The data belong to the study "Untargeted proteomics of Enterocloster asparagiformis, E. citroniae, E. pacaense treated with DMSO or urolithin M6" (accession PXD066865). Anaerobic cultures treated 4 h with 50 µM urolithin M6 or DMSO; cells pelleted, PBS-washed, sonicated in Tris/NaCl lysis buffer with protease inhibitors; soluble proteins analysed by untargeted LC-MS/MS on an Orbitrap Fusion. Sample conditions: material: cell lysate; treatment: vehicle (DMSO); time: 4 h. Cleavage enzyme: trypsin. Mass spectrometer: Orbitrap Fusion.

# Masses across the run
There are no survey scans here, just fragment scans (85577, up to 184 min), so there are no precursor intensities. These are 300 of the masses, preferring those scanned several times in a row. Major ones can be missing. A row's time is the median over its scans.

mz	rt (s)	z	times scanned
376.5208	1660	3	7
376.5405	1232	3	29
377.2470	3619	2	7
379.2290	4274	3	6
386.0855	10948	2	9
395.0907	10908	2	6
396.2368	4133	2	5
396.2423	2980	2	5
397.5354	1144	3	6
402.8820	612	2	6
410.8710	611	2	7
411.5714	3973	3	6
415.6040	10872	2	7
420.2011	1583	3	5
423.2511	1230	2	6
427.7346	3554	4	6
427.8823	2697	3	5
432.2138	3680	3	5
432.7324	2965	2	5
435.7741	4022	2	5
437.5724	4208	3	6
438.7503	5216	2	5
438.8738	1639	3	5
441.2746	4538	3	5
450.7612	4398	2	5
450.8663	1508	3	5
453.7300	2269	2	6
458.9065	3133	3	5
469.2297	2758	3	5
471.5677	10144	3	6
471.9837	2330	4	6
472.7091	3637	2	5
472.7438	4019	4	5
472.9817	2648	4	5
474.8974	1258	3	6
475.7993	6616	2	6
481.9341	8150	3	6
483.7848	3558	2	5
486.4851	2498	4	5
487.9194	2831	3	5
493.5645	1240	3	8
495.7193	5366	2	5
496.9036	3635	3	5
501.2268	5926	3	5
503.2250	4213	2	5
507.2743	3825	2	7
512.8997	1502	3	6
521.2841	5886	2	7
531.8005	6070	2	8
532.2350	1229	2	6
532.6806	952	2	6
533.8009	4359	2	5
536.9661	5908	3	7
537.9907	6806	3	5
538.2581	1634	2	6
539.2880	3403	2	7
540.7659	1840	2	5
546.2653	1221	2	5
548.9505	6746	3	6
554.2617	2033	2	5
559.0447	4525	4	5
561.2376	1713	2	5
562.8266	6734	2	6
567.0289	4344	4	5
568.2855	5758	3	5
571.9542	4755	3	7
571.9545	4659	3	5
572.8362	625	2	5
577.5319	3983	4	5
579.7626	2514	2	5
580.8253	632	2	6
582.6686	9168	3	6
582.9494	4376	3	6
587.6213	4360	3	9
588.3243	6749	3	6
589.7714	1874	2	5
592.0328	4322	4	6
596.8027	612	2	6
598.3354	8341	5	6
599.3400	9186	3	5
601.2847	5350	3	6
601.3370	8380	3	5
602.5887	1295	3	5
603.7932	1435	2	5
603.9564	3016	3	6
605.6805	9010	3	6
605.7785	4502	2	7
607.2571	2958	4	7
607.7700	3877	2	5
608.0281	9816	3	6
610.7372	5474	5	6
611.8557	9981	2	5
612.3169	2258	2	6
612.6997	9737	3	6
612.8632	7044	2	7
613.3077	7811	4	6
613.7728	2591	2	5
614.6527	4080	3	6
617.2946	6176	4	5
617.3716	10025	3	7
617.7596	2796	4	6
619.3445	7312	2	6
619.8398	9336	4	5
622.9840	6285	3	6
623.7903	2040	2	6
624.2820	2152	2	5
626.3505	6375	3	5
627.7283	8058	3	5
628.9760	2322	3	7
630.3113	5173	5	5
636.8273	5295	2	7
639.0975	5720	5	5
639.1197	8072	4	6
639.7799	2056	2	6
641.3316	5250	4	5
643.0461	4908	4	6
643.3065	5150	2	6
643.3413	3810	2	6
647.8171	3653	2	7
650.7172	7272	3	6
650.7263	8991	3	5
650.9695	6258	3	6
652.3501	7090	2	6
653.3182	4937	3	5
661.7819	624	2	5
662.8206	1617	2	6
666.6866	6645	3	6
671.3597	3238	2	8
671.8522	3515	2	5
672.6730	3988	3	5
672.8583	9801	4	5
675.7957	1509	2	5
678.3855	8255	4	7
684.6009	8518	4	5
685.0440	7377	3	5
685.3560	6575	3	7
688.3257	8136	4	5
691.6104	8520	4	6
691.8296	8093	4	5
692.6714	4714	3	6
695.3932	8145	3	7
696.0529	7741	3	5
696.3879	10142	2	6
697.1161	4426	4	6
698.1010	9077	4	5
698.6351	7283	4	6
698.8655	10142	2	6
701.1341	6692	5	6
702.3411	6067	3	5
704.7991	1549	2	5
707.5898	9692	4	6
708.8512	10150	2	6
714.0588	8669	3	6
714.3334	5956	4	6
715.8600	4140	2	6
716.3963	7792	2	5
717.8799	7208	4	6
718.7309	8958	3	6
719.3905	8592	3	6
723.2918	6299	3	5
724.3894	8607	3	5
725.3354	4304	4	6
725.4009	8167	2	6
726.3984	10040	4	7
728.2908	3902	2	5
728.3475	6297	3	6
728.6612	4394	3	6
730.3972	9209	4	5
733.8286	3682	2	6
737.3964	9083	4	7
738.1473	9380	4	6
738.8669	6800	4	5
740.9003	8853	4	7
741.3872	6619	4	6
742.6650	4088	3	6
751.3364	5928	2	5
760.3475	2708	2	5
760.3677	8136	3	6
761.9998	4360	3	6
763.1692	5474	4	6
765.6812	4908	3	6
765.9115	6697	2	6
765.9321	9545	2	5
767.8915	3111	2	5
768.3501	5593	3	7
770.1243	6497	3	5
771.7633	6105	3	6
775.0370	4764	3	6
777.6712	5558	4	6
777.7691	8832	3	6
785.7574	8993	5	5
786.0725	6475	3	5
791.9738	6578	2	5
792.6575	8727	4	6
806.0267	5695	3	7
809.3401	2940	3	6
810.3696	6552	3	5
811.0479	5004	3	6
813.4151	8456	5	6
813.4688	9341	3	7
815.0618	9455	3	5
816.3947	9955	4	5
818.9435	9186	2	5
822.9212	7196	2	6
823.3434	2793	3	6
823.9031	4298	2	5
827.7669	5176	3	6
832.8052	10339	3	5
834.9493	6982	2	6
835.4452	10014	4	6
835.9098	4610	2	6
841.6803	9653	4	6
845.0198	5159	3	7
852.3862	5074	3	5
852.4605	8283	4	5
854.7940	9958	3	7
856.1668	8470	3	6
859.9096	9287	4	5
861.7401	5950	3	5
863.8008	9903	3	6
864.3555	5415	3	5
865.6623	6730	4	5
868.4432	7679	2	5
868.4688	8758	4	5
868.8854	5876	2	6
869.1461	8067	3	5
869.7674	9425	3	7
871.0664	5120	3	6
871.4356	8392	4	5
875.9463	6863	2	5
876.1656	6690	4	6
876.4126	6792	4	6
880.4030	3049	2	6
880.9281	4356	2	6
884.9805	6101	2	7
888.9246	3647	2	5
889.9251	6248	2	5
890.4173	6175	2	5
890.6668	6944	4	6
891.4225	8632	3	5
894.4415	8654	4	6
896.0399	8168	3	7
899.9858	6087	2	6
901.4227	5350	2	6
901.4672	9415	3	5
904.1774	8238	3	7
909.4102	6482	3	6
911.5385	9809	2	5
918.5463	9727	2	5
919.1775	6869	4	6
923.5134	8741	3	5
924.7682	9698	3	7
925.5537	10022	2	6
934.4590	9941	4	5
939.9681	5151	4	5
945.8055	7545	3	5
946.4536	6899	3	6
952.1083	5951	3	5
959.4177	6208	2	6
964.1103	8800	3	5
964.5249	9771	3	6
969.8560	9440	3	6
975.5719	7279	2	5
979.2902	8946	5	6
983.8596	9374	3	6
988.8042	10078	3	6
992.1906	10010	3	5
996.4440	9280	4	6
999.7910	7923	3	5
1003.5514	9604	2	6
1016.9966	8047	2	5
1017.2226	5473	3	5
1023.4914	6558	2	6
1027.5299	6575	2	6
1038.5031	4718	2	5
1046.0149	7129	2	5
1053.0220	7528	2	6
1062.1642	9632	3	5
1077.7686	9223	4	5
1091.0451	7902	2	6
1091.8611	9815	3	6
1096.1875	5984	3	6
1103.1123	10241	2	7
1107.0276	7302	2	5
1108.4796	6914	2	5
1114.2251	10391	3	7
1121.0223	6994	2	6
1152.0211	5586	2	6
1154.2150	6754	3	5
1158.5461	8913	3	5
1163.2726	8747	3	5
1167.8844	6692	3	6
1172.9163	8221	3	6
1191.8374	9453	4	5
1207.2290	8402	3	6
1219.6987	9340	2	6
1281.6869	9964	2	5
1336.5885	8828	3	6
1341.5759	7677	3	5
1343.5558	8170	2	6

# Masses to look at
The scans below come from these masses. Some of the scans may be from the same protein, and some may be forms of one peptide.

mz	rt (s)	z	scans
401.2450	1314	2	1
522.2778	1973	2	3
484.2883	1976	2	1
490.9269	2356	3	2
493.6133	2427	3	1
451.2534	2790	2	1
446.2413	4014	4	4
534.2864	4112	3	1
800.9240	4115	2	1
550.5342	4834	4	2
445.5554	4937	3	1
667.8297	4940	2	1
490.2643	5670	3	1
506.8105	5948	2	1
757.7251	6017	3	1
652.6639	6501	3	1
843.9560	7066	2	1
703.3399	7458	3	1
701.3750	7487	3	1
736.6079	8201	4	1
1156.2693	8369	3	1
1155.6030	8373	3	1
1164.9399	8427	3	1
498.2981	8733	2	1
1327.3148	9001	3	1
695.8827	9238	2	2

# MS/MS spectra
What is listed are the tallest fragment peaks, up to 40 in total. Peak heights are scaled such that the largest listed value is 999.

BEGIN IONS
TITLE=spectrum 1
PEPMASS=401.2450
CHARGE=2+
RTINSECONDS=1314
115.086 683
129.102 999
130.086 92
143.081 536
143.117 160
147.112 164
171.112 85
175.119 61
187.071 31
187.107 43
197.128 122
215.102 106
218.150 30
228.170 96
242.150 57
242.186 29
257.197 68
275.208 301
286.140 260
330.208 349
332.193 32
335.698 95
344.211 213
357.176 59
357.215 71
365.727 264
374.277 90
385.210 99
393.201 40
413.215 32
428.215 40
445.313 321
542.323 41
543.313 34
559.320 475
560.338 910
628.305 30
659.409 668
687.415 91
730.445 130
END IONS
Leading candidate: AAVDAVKK 99%
Protein: Lactaldehyde reductase (fucO, A0A3E2VIX0, Enterocloster citroniae)
Peak identities: 147.112 is y1, 275.208 is y2, 374.277 is y3, 445.313 is y4, 560.338 is y5, 659.409 is y6, 330.208 is y6 2+, 730.445 is y7, 365.727 is y7 2+, 143.081 is b2, 242.150 is b3, 357.176 is b4, 428.215 is b5, 129.102 is y1-H2O, 130.086 is y1-NH3, 257.197 is y2-H2O, 542.323 is y5-H2O, 543.313 is y5-NH3, 357.215 is y7-NH3 2+, 115.086 is a2, 143.117 is int. AV-CO, 171.112 is int. AV, 187.071 is int. DA, 187.107 is int. VD-CO, 215.102 is int. VD, 228.170 is int. VK, 286.140 is int. AVD, 385.210 is int. VDAV

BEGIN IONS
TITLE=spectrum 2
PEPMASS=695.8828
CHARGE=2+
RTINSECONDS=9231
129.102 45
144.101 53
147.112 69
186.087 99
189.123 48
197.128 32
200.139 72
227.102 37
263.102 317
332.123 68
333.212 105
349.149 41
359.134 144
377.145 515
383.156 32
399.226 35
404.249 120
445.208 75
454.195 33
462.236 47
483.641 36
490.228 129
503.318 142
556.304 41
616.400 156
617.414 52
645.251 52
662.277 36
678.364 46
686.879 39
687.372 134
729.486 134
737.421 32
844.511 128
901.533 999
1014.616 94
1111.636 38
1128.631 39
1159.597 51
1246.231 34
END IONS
Leading candidate: GLAM[Oxidation]TGLDLLKDK 25%; else GLAM[Oxidation]TGDLLLKDK 10%
The peaks leave doubt about the order of one residue pair.
Protein: Peptidase M20 domain-containing protein 2 (WMQ36_11020, A0ABV1D6Y3, Enterocloster hominis), if the peptide is right
Peak identities (first sequence): 147.112 is y1, 503.318 is y4, 616.400 is y5, 844.511 is y7, 901.533 is y8, 490.228 is b5, 129.102 is y1-H2O, 556.304 is b11-H2O 2+, 462.236 is a5, 686.879 is prec-H2O 2+, 687.372 is prec-NH3 2+, 377.145 is int. AM[Oxidation]TG

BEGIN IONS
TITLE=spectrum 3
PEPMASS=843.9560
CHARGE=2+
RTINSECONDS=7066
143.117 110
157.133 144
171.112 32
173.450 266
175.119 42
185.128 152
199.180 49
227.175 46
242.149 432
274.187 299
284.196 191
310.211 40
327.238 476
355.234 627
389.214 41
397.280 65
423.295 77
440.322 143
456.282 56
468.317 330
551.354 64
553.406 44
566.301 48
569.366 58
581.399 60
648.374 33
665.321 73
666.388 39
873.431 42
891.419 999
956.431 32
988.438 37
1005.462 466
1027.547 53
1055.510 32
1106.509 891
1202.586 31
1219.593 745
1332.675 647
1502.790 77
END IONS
Leading candidate: AIGIIITNPEFEDVR 99%
Protein: Lactaldehyde reductase (fucO, A0A3E2VIX0, Enterocloster citroniae)
Peak identities: 175.119 is y1, 274.187 is y2, 389.214 is y3, 665.321 is y5, 891.419 is y7, 1005.462 is y8, 1106.509 is y9, 1219.593 is y10, 1332.675 is y11, 1502.790 is y13, 185.128 is b2, 242.149 is b3, 355.234 is b4, 468.317 is b5, 581.399 is b6, 988.438 is y8-NH3, 157.133 is a2, 327.238 is a4, 440.322 is a5, 553.406 is a6, 143.117 is int. IG-CO, 171.112 is int. IG, 199.180 is int. II-CO, 227.175 is int. II, 284.196 is int. IGI, 397.280 is int. IGII

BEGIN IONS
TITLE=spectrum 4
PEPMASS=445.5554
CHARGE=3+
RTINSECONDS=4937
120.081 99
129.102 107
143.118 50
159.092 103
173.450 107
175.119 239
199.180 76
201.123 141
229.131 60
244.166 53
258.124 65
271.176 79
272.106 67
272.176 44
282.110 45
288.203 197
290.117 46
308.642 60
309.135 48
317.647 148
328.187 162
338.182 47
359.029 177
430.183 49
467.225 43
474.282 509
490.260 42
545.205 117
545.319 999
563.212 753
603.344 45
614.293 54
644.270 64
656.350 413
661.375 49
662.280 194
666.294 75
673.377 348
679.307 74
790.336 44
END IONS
Leading candidate: C[+58.0055]KGTDVQAWIR 90%
Protein: Lysozyme C (LYZ, P00698, Gallus gallus), a common contaminant
Peak identities: 175.119 is y1, 288.203 is y2, 474.282 is y3, 545.319 is y4, 673.377 is y5, 290.117 is b2, 563.212 is b5, 282.110 is b5 2+, 662.280 is b6, 790.336 is b7, 271.176 is y2-NH3, 229.131 is y3-NH3 2+, 656.350 is y5-NH3, 272.106 is b2-H2O, 545.205 is b5-H2O, 644.270 is b6-H2O, 258.124 is int. AW, 159.092 is imm W

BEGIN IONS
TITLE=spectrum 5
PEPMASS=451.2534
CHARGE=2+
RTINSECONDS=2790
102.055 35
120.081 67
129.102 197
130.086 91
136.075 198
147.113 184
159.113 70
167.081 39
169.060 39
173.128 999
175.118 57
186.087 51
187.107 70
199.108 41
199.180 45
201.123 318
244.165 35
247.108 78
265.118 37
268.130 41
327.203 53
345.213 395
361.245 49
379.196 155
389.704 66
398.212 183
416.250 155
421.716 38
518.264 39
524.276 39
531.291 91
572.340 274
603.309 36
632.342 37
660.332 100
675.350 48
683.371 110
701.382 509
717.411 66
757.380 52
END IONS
Leading candidate: SLEGVAPTK 99%
Protein: Lactaldehyde reductase (fucO, A0A3E2VIX0, Enterocloster citroniae)
Peak identities: 147.113 is y1, 345.213 is y3, 416.250 is y4, 572.340 is y6, 701.382 is y7, 201.123 is b2, 129.102 is y1-H2O, 130.086 is y1-NH3, 327.203 is y3-H2O, 683.371 is y7-H2O, 173.128 is a2, 199.108 is int. PT, 102.055 is imm E

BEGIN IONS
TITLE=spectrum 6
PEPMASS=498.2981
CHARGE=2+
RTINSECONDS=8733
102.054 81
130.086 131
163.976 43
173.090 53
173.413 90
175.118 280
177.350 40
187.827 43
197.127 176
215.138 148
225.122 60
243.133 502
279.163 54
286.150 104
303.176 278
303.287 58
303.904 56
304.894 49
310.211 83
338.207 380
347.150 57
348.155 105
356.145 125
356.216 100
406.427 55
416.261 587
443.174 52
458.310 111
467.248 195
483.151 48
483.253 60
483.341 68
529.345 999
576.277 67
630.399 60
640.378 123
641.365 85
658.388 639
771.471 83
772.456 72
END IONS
Leading candidate: [Gln->pyro-Glu]-QILELLQR 99%
Protein: Putative V-type sodium ATPase, I subunit (CLOSTASPAR_06224, C0DAC1, [Clostridium] asparagiforme)
Peak identities: 175.118 is y1, 303.176 is y2, 416.261 is y3, 529.345 is y4, 658.388 is y5, 771.471 is y6, 225.122 is b2, 338.207 is b3, 467.248 is b4, 286.150 is y2-NH3, 640.378 is y5-H2O, 641.365 is y5-NH3, 197.127 is a2, 310.211 is a3, 215.138 is int. LE-CO, 243.133 is int. LE, 356.216 is int. ILE, 102.054 is imm E

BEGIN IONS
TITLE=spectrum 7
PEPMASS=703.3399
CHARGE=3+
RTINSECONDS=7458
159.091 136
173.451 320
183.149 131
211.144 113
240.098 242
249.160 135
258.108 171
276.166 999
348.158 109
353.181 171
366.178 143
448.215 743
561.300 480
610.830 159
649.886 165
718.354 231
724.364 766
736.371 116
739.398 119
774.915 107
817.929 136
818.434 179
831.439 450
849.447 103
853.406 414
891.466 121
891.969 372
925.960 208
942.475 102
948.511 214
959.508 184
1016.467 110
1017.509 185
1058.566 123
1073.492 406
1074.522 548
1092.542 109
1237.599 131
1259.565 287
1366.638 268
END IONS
Leading candidate: EQLLDHIWGYEYIGDTR 99%
Protein: Stage 0 sporulation protein A homolog (ABID13_004094, A0A3E2VRG9, Enterocloster citroniae)
Peak identities: 276.166 is y2, 448.215 is y4, 561.300 is y5, 724.364 is y6, 853.406 is y7, 1016.467 is y8, 1073.492 is y9, 1259.565 is y10, 925.960 is y15 2+, 258.108 is b2, 736.371 is b6, 849.447 is b7, 1092.542 is b9, 240.098 is b2-H2O, 353.181 is b3-H2O, 718.354 is b6-H2O, 831.439 is b7-H2O, 1017.509 is b8-H2O, 1237.599 is b10-H2O, 1366.638 is b11-H2O, 366.178 is int. LDH, 159.091 is imm W

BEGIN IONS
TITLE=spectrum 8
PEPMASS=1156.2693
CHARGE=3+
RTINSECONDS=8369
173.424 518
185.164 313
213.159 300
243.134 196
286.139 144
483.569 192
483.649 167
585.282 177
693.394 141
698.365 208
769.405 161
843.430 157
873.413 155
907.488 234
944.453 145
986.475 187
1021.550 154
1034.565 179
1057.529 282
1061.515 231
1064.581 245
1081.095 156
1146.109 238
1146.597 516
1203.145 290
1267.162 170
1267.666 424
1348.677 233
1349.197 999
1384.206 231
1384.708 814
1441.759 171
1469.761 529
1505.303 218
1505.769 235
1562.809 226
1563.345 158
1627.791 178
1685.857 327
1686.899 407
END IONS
Leading candidate: VLEDAGLAYEIYSN[Deamidated]IKPNPTIENVQTGVAAFK at M+1 75%; else VLEDAGLAYEIYSNIKPNPTIENVQTGVAAFK at M+2 15%
The extra dalton could be deamidation or an isotope peak.
Protein: a variant or close relative of Lactaldehyde reductase (fucO, A0A3E2VIX0, Enterocloster citroniae)
Peak identities (first sequence): 693.394 is y7, 1034.565 is y10, 1685.857 is y16, 843.430 is y16 2+, 907.488 is y17 2+, 1021.550 is y19 2+, 1146.597 is y21 2+, 1203.145 is y22 2+, 1267.666 is y23 2+, 1349.197 is y24 2+, 1384.708 is y25 2+, 1469.761 is y27 2+, 1505.303 is y28 2+, 1562.809 is y29 2+, 213.159 is b2, 585.282 is b6, 698.365 is b7, 769.405 is b8, 1061.515 is b10, 185.164 is a2, 243.134 is int. LE

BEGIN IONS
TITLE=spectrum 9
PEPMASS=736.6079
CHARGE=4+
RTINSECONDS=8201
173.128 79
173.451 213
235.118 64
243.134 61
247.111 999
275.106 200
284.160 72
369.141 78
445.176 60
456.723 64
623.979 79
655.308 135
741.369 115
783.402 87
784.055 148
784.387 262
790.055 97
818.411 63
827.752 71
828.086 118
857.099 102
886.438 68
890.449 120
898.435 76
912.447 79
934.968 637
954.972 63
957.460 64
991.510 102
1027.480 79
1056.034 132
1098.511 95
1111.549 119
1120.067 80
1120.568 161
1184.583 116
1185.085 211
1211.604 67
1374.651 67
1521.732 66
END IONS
Leading candidate: C[+58.0055]ITSIEQELPHIFYLADEKSETYR 90%
Protein: Aspartate carbamoyltransferase regulatory chain, allosteric domain protein (pyrI, C0D9D1, [Clostridium] asparagiforme)
Peak identities: 655.308 is y5, 783.402 is y6, 912.447 is y7, 456.723 is y7 2+, 1027.480 is y8, 1098.511 is y9, 1211.604 is y10, 1374.651 is y11, 1521.732 is y12, 886.438 is y14 2+, 934.968 is y15 2+, 991.510 is y16 2+, 1056.034 is y17 2+, 1120.067 is y18 2+, 1184.583 is y19 2+, 790.055 is y19 3+, 827.752 is y20 3+, 890.449 is y22 3+, 275.106 is b2, 1111.549 is y18-NH3 2+, 445.176 is b4-H2O, 247.111 is a2, 235.118 is int. PH, 243.134 is int. IE, 828.086 is y20 3+ isotope, 1120.568 is y18 2+ isotope, 1185.085 is y19 2+ isotope

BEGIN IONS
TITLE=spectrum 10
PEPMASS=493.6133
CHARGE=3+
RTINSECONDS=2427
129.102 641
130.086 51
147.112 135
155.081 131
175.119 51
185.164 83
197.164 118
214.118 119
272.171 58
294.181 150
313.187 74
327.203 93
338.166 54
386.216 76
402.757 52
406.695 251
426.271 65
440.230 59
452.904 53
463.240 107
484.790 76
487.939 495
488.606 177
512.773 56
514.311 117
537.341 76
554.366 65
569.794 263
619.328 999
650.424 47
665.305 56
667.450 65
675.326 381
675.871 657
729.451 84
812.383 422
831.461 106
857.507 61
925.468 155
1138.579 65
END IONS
Leading candidate: KIVNVIHC[+58.0055]KNPR 90%
Protein: Aspartate carbamoyltransferase regulatory chain, allosteric domain protein (pyrI, C0D9D1, [Clostridium] asparagiforme)
Peak identities: 175.119 is y1, 272.171 is y2, 386.216 is y3, 514.311 is y4, 675.326 is y5, 338.166 is y5 2+, 812.383 is y6, 406.695 is y6 2+, 925.468 is y7, 463.240 is y7 2+, 512.773 is y8 2+, 1138.579 is y9, 569.794 is y9 2+, 619.328 is y10 2+, 675.871 is y11 2+, 554.366 is b5, 667.450 is b6, 402.757 is b7 2+, 537.341 is b5-NH3, 650.424 is b6-NH3, 487.939 is prec-NH3 3+, 214.118 is int. VN, 313.187 is int. VNV, 327.203 is int. IVN, 426.271 is int. IVNV

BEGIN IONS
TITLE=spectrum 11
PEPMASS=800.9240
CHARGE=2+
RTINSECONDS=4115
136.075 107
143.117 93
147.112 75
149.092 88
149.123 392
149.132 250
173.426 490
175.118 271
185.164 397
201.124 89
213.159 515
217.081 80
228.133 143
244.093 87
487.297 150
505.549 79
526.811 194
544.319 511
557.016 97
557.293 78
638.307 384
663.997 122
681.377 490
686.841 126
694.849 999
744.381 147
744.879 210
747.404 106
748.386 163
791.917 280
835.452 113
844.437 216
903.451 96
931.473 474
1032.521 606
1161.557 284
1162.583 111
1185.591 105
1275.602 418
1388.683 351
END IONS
Leading candidate: IVLNETSYHGAGAIR 99%
Protein: Lactaldehyde reductase (fucO, A0A3E2VIX0, Enterocloster citroniae)
Peak identities: 175.118 is y1, 487.297 is y5, 544.319 is y6, 681.377 is y7, 844.437 is y8, 931.473 is y9, 1032.521 is y10, 1161.557 is y11, 1275.602 is y12, 638.307 is y12 2+, 1388.683 is y13, 694.849 is y13 2+, 744.381 is y14 2+, 213.159 is b2, 1185.591 is b11, 903.451 is b8-NH3, 185.164 is a2, 791.917 is prec-H2O 2+, 228.133 is int. LN, 244.093 is int. NE, 136.075 is imm Y, 744.879 is y14 2+ isotope

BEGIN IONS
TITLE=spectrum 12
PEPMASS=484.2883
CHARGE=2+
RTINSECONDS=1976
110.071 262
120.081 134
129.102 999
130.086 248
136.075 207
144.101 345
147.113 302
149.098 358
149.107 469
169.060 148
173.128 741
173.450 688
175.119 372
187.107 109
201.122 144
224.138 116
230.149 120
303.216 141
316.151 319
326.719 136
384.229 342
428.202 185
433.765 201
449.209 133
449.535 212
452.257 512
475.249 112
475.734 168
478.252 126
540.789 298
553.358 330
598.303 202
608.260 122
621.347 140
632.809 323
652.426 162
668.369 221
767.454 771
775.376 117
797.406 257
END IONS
Leading candidate: TVDVHIKR 99%
Protein: Stage 0 sporulation protein A homolog (ABID13_004094, A0A3E2VRG9, Enterocloster citroniae)
Peak identities: 175.119 is y1, 303.216 is y2, 553.358 is y4, 652.426 is y5, 326.719 is y5 2+, 767.454 is y6, 384.229 is y6 2+, 433.765 is y7 2+, 201.122 is b2, 316.151 is b3, 173.128 is a2, 110.071 is imm H

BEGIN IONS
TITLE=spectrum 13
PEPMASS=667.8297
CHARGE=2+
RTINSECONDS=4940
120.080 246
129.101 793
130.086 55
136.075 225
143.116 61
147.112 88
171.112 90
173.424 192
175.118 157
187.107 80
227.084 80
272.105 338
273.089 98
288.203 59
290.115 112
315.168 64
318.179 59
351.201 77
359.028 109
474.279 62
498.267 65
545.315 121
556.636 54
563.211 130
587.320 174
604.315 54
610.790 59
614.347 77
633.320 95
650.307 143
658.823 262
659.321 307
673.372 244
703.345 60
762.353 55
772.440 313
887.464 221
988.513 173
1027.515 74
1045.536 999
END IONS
The same neutral mass as scan 4, at another charge and at about the same time. The peaks in common include scan 4's b2, b5, y1, y2, y3, y4 and y5.
Leading candidate: C[+58.0055]KGTDVQAWIR 90%
Protein: Lysozyme C (LYZ, P00698, Gallus gallus), a common contaminant
Peak identities: 175.118 is y1, 288.203 is y2, 474.279 is y3, 545.315 is y4, 673.372 is y5, 772.440 is y6, 887.464 is y7, 988.513 is y8, 1045.536 is y9, 587.320 is y10 2+, 290.115 is b2, 563.211 is b5, 1027.515 is y9-H2O, 272.105 is b2-H2O, 273.089 is b2-NH3, 658.823 is prec-H2O 2+, 659.321 is prec-H2O 2+ isotope

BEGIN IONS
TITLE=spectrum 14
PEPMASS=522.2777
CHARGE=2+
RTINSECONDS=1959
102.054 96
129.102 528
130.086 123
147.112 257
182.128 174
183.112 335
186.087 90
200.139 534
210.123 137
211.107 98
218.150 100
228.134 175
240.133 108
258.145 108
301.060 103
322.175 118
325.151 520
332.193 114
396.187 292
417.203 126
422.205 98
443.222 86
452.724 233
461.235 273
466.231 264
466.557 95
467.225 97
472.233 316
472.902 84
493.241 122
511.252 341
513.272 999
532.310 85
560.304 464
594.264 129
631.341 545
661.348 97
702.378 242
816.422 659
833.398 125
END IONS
Leading candidate: QVNAAVENAK 99%
Protein: Putative V-type sodium ATPase, I subunit (CLOSTASPAR_06224, C0DAC1, [Clostridium] asparagiforme)
Peak identities: 147.112 is y1, 218.150 is y2, 332.193 is y3, 461.235 is y4, 560.304 is y5, 631.341 is y6, 702.378 is y7, 816.422 is y8, 228.134 is b2, 129.102 is y1-H2O, 130.086 is y1-NH3, 443.222 is y4-H2O, 210.123 is b2-H2O, 211.107 is b2-NH3, 325.151 is b3-NH3, 396.187 is b4-NH3, 467.225 is b5-NH3, 200.139 is a2, 513.272 is prec-H2O 2+, 186.087 is int. NA, 102.054 is imm E

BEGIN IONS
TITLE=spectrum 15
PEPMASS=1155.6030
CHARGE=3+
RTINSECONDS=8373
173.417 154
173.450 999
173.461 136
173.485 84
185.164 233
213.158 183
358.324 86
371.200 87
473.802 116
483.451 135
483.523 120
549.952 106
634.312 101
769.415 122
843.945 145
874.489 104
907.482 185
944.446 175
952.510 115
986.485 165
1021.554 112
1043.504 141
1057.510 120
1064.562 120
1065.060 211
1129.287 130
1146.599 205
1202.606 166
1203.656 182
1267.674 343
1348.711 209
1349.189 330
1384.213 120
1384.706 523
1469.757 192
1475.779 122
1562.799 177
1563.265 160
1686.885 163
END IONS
Leading candidate: VLEDAGLAYEIYSNIKPNPTIENVQTGVAAFK 60%
Protein: a variant or close relative of Lactaldehyde reductase (fucO, A0A3E2VIX0, Enterocloster citroniae), if the peptide is right
Peak identities: 907.482 is y17 2+, 1064.562 is y20 2+, 1348.711 is y24 2+, 1384.213 is y25 2+, 213.158 is b2, 769.415 is b8, 1146.599 is y11-NH3, 1043.504 is b10-H2O, 185.164 is a2, 1065.060 is y20 2+ isotope

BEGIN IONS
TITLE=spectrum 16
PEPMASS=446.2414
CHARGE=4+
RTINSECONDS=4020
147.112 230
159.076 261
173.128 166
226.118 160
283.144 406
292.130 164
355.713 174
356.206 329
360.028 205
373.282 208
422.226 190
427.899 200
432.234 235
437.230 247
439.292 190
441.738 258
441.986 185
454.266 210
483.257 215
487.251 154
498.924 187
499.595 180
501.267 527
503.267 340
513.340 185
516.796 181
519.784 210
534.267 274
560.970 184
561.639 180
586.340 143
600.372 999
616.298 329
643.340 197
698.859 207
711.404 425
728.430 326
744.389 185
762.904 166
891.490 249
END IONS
Leading candidate: TGVKDDKVYQSGMLLK 75%
Peak identities: 147.112 is y1, 373.282 is y3, 519.784 is y9 2+, 427.899 is y11 3+, 698.859 is y12 2+, 762.904 is y13 2+, 560.970 is y15 3+, 159.076 is b2, 501.267 is b5, 616.298 is b6, 744.389 is b7, 422.226 is b8 2+, 483.257 is b5-H2O, 441.738 is prec-H2O 4+, 441.986 is prec-NH3 4+, 487.251 is int. KDDK

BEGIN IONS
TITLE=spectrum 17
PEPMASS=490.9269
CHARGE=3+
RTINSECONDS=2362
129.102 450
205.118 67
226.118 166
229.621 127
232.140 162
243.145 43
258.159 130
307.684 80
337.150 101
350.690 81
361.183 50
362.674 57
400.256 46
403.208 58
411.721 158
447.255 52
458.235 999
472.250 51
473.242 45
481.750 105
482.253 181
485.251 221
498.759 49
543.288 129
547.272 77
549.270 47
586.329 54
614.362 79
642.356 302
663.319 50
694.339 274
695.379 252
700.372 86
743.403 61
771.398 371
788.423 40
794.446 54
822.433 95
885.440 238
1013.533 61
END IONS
Leading candidate: SLRDAVENKPEGR 99%
Protein: Lactaldehyde reductase (fucO, A0A3E2VIX0, Enterocloster citroniae)
Peak identities: 232.140 is y2, 361.183 is y3, 458.235 is y4, 229.621 is y4 2+, 586.329 is y5, 700.372 is y6, 350.690 is y6 2+, 472.250 is b4, 543.288 is b5, 642.356 is b6, 771.398 is b7, 885.440 is b8, 1013.533 is b9, 498.759 is b9-NH3 2+, 614.362 is a6, 743.403 is a7, 485.251 is prec-NH3 3+, 243.145 is int. NK

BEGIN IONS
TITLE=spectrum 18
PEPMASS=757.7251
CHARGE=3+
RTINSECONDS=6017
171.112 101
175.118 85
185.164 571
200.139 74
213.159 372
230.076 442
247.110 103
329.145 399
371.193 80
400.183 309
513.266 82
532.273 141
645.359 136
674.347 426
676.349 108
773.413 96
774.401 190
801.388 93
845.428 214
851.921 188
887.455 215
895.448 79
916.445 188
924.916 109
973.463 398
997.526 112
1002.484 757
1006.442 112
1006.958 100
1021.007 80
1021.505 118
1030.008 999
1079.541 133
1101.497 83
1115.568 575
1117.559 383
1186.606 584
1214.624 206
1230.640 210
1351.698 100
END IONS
Leading candidate: IVLNETSYHGAGAIAEIANEAK 99%
Protein: a variant or close relative of Lactaldehyde reductase (fucO, A0A3E2VIX0, Enterocloster citroniae)
Peak identities: 532.273 is y5, 645.359 is y6, 774.401 is y7, 845.428 is y8, 1214.624 is y13, 1351.698 is y14, 676.349 is y14 2+, 801.388 is y16 2+, 851.921 is y17 2+, 916.445 is y18 2+, 973.463 is y19 2+, 1030.008 is y20 2+, 1079.541 is y21 2+, 213.159 is b2, 200.139 is y2-H2O, 1021.007 is y20-H2O 2+, 1021.505 is y20-NH3 2+, 185.164 is a2

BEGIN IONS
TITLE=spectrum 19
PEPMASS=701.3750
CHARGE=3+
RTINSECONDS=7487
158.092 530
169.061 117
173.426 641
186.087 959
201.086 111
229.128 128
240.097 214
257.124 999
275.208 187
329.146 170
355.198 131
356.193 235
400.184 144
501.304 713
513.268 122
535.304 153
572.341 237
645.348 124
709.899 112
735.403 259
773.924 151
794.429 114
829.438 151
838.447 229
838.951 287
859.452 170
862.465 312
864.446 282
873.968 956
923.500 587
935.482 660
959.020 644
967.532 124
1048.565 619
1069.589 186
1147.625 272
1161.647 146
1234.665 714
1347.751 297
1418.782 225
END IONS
Leading candidate: NAAVAEQALSVLAEYAPEKK 99%
Protein: Putative V-type sodium ATPase, I subunit (CLOSTASPAR_06224, C0DAC1, [Clostridium] asparagiforme)
Peak identities: 275.208 is y2, 501.304 is y4, 572.341 is y5, 735.403 is y6, 864.446 is y7, 935.482 is y8, 1048.565 is y9, 1147.625 is y10, 1234.665 is y11, 1347.751 is y12, 1418.782 is y13, 709.899 is y13 2+, 773.924 is y14 2+, 838.447 is y15 2+, 873.968 is y16 2+, 923.500 is y17 2+, 959.020 is y18 2+, 186.087 is b2, 257.124 is b3, 356.193 is b4, 829.438 is y15-H2O 2+, 169.061 is b2-NH3, 240.097 is b3-NH3, 158.092 is a2, 229.128 is a3, 201.086 is int. AE, 329.146 is int. AEQ, 355.198 is int. PEK, 400.184 is int. AEQA, 838.951 is y15 2+ isotope

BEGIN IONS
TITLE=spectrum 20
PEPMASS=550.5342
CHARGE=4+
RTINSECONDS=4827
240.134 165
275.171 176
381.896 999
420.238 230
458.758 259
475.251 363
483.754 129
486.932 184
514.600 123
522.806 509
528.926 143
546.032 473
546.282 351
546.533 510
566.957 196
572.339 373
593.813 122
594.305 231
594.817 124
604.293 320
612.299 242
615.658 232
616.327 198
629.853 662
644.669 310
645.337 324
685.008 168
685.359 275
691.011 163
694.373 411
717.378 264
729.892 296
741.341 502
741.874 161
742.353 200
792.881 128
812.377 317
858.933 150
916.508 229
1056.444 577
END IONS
Leading candidate: not identified

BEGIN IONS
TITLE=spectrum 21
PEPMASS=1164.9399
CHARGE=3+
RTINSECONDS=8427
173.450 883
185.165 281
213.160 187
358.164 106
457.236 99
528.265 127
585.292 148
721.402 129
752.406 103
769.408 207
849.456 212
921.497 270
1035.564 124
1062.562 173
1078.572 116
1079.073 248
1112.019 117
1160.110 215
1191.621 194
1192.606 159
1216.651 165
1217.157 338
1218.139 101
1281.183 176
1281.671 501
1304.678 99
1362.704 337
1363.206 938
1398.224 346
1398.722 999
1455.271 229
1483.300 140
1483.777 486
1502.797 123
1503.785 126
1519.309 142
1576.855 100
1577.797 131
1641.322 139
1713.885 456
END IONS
Leading candidate: VLEDAGLAYEIYSNIKPNPTIENVQTGVAAFR 99%
Protein: Lactaldehyde reductase (fucO, A0A3E2VIX0, Enterocloster citroniae)
Peak identities: 721.402 is y7, 849.456 is y8, 1062.562 is y10, 1191.621 is y11, 1304.678 is y12, 1502.797 is y14, 1713.885 is y16, 921.497 is y17 2+, 1078.572 is y20 2+, 1160.110 is y21 2+, 1216.651 is y22 2+, 1281.183 is y23 2+, 1362.704 is y24 2+, 1398.224 is y25 2+, 1483.300 is y27 2+, 213.160 is b2, 457.236 is b4, 528.265 is b5, 585.292 is b6, 769.408 is b8, 1577.797 is b30-NH3 2+, 185.165 is a2, 358.164 is int. LED, 1079.073 is y20 2+ isotope, 1217.157 is y22 2+ isotope, 1363.206 is y24 2+ isotope, 1398.722 is y25 2+ isotope

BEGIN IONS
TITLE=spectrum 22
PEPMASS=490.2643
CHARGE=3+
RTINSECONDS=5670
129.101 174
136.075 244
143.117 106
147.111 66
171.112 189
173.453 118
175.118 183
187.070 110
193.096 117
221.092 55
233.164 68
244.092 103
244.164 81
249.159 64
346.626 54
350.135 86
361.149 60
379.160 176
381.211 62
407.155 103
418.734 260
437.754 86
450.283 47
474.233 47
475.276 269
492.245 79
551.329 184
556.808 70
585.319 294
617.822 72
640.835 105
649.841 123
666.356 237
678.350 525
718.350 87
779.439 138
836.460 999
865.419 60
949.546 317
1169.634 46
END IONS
Leading candidate: LGEGYIGLDTFKR 99%
Protein: Probable endonuclease 4 (nfo, A0ABV1D841, Enterocloster hominis)
Peak identities: 175.118 is y1, 450.283 is y3, 551.329 is y4, 666.356 is y5, 779.439 is y6, 836.460 is y7, 418.734 is y7 2+, 949.546 is y8, 475.276 is y8 2+, 556.808 is y9 2+, 1169.634 is y10, 585.319 is y10 2+, 649.841 is y11 2+, 678.350 is y12 2+, 171.112 is b2, 640.835 is y11-H2O 2+, 143.117 is a2, 187.070 is int. GE, 193.096 is int. GY-CO, 221.092 is int. GY, 244.092 is int. GEG, 350.135 is int. EGY, 407.155 is int. GEGY, 492.245 is int. DTFK, 136.075 is imm Y

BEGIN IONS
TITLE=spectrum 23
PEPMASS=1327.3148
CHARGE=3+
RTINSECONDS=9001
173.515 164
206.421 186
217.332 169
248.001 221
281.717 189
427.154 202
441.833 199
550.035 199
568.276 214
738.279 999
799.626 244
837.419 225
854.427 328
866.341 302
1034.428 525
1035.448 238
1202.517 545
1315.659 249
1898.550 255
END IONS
Leading candidate: no confident match

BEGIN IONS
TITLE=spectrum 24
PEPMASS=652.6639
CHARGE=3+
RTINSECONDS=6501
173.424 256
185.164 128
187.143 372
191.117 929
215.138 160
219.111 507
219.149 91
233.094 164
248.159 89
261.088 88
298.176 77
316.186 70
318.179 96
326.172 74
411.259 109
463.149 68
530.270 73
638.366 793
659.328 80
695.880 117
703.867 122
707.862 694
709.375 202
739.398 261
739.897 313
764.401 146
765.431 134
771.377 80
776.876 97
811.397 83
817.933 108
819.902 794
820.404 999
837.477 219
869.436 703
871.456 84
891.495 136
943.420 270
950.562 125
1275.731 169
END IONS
Leading candidate: AFVC[+58.0055]SDPDLIKFNVTTK 90%
Protein: Lactaldehyde reductase (fucO, A0A3E2VIX0, Enterocloster citroniae)
Peak identities: 248.159 is y2, 837.477 is y7, 950.562 is y8, 1275.731 is y11, 638.366 is y11 2+, 695.880 is y12 2+, 739.398 is y13 2+, 819.902 is y14 2+, 869.436 is y15 2+, 219.111 is b2, 318.179 is b3, 811.397 is y14-NH3 2+, 191.117 is a2, 233.094 is int. VC[+58.0055]-CO, 261.088 is int. VC[+58.0055], 326.172 is int. PDL, 463.149 is int. VC[+58.0055]SD, 739.897 is y13 2+ isotope, 820.404 is y14 2+ isotope

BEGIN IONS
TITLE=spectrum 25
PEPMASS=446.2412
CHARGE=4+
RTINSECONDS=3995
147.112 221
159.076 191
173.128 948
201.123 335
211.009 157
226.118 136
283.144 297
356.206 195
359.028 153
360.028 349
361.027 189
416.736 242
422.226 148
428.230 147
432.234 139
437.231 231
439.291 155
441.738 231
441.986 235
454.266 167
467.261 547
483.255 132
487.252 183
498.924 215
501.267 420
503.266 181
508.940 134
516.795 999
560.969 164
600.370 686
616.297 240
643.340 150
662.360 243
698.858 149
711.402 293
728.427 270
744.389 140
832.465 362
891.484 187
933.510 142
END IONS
Leading candidate: TGVKDDKVYQSGMLLK 75%
Peak identities: 147.112 is y1, 698.858 is y12 2+, 508.940 is y13 3+, 560.969 is y15 3+, 159.076 is b2, 501.267 is b5, 616.297 is b6, 744.389 is b7, 422.226 is b8 2+, 483.255 is b5-H2O, 441.738 is prec-H2O 4+, 441.986 is prec-NH3 4+, 487.252 is int. KDDK

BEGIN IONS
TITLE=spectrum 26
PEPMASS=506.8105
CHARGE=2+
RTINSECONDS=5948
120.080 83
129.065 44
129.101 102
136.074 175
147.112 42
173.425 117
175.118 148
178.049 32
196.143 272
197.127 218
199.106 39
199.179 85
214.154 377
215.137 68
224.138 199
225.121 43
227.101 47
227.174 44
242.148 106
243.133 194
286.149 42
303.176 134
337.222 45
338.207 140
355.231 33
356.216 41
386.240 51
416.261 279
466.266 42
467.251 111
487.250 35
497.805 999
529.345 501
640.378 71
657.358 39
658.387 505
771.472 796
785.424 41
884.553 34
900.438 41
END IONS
Against scan 6, the neutral mass is about 17.02 Da heavier. Recurring here: scan 6's y1, y2, y3, y4, y5 and y6. Moved by the same mass: that scan's b2 to 242.148, b3 to 355.231.
Leading candidate: QILELLQR 99%
Protein: Putative V-type sodium ATPase, I subunit (CLOSTASPAR_06224, C0DAC1, [Clostridium] asparagiforme)
Peak identities: 175.118 is y1, 303.176 is y2, 416.261 is y3, 529.345 is y4, 658.387 is y5, 771.472 is y6, 386.240 is y6 2+, 884.553 is y7, 242.148 is b2, 355.231 is b3, 286.149 is y2-NH3, 640.378 is y5-H2O, 224.138 is b2-H2O, 225.121 is b2-NH3, 337.222 is b3-H2O, 338.207 is b3-NH3, 466.266 is b4-H2O, 467.251 is b4-NH3, 214.154 is a2, 497.805 is prec-H2O 2+, 199.179 is int. IL-CO, 215.137 is int. LE-CO, 227.174 is int. IL, 243.133 is int. LE, 356.216 is int. ILE

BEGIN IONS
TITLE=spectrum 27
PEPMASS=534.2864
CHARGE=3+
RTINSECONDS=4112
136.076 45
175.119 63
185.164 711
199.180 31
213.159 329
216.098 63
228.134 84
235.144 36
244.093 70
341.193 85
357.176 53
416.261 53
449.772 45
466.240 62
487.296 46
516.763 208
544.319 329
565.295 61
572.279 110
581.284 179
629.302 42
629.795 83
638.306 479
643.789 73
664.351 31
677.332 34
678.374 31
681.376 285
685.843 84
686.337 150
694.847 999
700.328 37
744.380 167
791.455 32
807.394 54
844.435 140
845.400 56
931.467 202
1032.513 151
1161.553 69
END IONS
The same neutral mass as scan 11, at another charge and at about the same time. Shared peaks include scan 11's y7, y8, y9, y10, y11, y12 2+, y13 2+ and y14 2+.
Leading candidate: IVLNETSYHGAGAIR 99%
Protein: Lactaldehyde reductase (fucO, A0A3E2VIX0, Enterocloster citroniae)
Peak identities: 175.119 is y1, 416.261 is y4, 487.296 is y5, 544.319 is y6, 681.376 is y7, 341.193 is y7 2+, 844.435 is y8, 931.467 is y9, 466.240 is y9 2+, 1032.513 is y10, 516.763 is y10 2+, 1161.553 is y11, 581.284 is y11 2+, 638.306 is y12 2+, 694.847 is y13 2+, 744.380 is y14 2+, 213.159 is b2, 664.351 is y7-NH3, 572.279 is y11-H2O 2+, 629.302 is y12-H2O 2+, 629.795 is y12-NH3 2+, 685.843 is y13-H2O 2+, 686.337 is y13-NH3 2+, 185.164 is a2, 216.098 is int. NE-CO, 228.134 is int. LN, 244.093 is int. NE, 357.176 is int. LNE, 136.076 is imm Y

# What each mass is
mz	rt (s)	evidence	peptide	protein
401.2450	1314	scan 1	AAVDAVKK	fucO
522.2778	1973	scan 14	QVNAAVENAK	Putative V-type sodium ATPase, I subunit (C0DAC1)
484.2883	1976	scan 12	TVDVHIKR	Stage 0 sporulation protein A homolog (A0A3E2VRG9)
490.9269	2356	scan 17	SLRDAVENKPEGR	fucO
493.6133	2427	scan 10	KIVNVIHC[+58.0055]KNPR	pyrI
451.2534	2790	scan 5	SLEGVAPTK	fucO
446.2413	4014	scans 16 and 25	TGVKDDKVYQSGMLLK (uncertain)	-
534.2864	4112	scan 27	IVLNETSYHGAGAIR	fucO
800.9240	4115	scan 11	IVLNETSYHGAGAIR	fucO
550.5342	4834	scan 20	no label	-
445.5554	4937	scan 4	C[+58.0055]KGTDVQAWIR	LYZ of Gallus gallus, a contaminant
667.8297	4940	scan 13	C[+58.0055]KGTDVQAWIR	LYZ of Gallus gallus, a contaminant
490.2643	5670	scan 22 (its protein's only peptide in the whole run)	LGEGYIGLDTFKR	nfo (rests on one peptide)
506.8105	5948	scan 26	QILELLQR	Putative V-type sodium ATPase, I subunit (C0DAC1)
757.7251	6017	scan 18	IVLNETSYHGAGAIAEIANEAK	a variant or close relative of fucO
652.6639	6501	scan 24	AFVC[+58.0055]SDPDLIKFNVTTK	fucO
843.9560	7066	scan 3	AIGIIITNPEFEDVR	fucO
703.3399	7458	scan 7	EQLLDHIWGYEYIGDTR	Stage 0 sporulation protein A homolog (A0A3E2VRG9)
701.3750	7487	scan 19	NAAVAEQALSVLAEYAPEKK	Putative V-type sodium ATPase, I subunit (C0DAC1)
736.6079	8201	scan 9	C[+58.0055]ITSIEQELPHIFYLADEKSETYR	pyrI
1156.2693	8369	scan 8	VLEDAGLAYEIYSN[Deamidated]IKPNPTIENVQTGVAAFK at M+1 (uncertain)	a variant or close relative of fucO
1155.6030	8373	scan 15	VLEDAGLAYEIYSNIKPNPTIENVQTGVAAFK (uncertain)	a variant or close relative of fucO, if the peptide is right
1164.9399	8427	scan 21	VLEDAGLAYEIYSNIKPNPTIENVQTGVAAFR	fucO
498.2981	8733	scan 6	[Gln->pyro-Glu]-QILELLQR	Putative V-type sodium ATPase, I subunit (C0DAC1)
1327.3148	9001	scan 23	no label	-
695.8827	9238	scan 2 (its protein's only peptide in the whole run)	GLAM[Oxidation]TGLDLLKDK (only a guess)	Peptidase M20 domain-containing protein 2 (A0ABV1D6Y3), if the peptide is right (rests on one peptide)

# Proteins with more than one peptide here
- Scans 1, 3, 5, 8, 11, 17, 18, 21, 24 and 27: 9 peptides of Lactaldehyde reductase (fucO, A0A3E2VIX0, Enterocloster citroniae) or of its close relatives. Scan 15 may belong here too.
- Scans 6, 14, 19 and 26: 3 peptides of Putative V-type sodium ATPase, I subunit (CLOSTASPAR_06224, C0DAC1, [Clostridium] asparagiforme). These scans cover residues 15-22, 53-72 and 236-245 of its 666 residues.
- Scans 7 and 12: 2 peptides of Stage 0 sporulation protein A homolog (ABID13_004094, A0A3E2VRG9, Enterocloster citroniae). These scans cover residues 185-209 of its 236 residues.
- Scans 9 and 10: 2 peptides of Aspartate carbamoyltransferase regulatory chain, allosteric domain protein (pyrI, C0D9D1, [Clostridium] asparagiforme). These scans cover residues 96-131 of its 143 residues.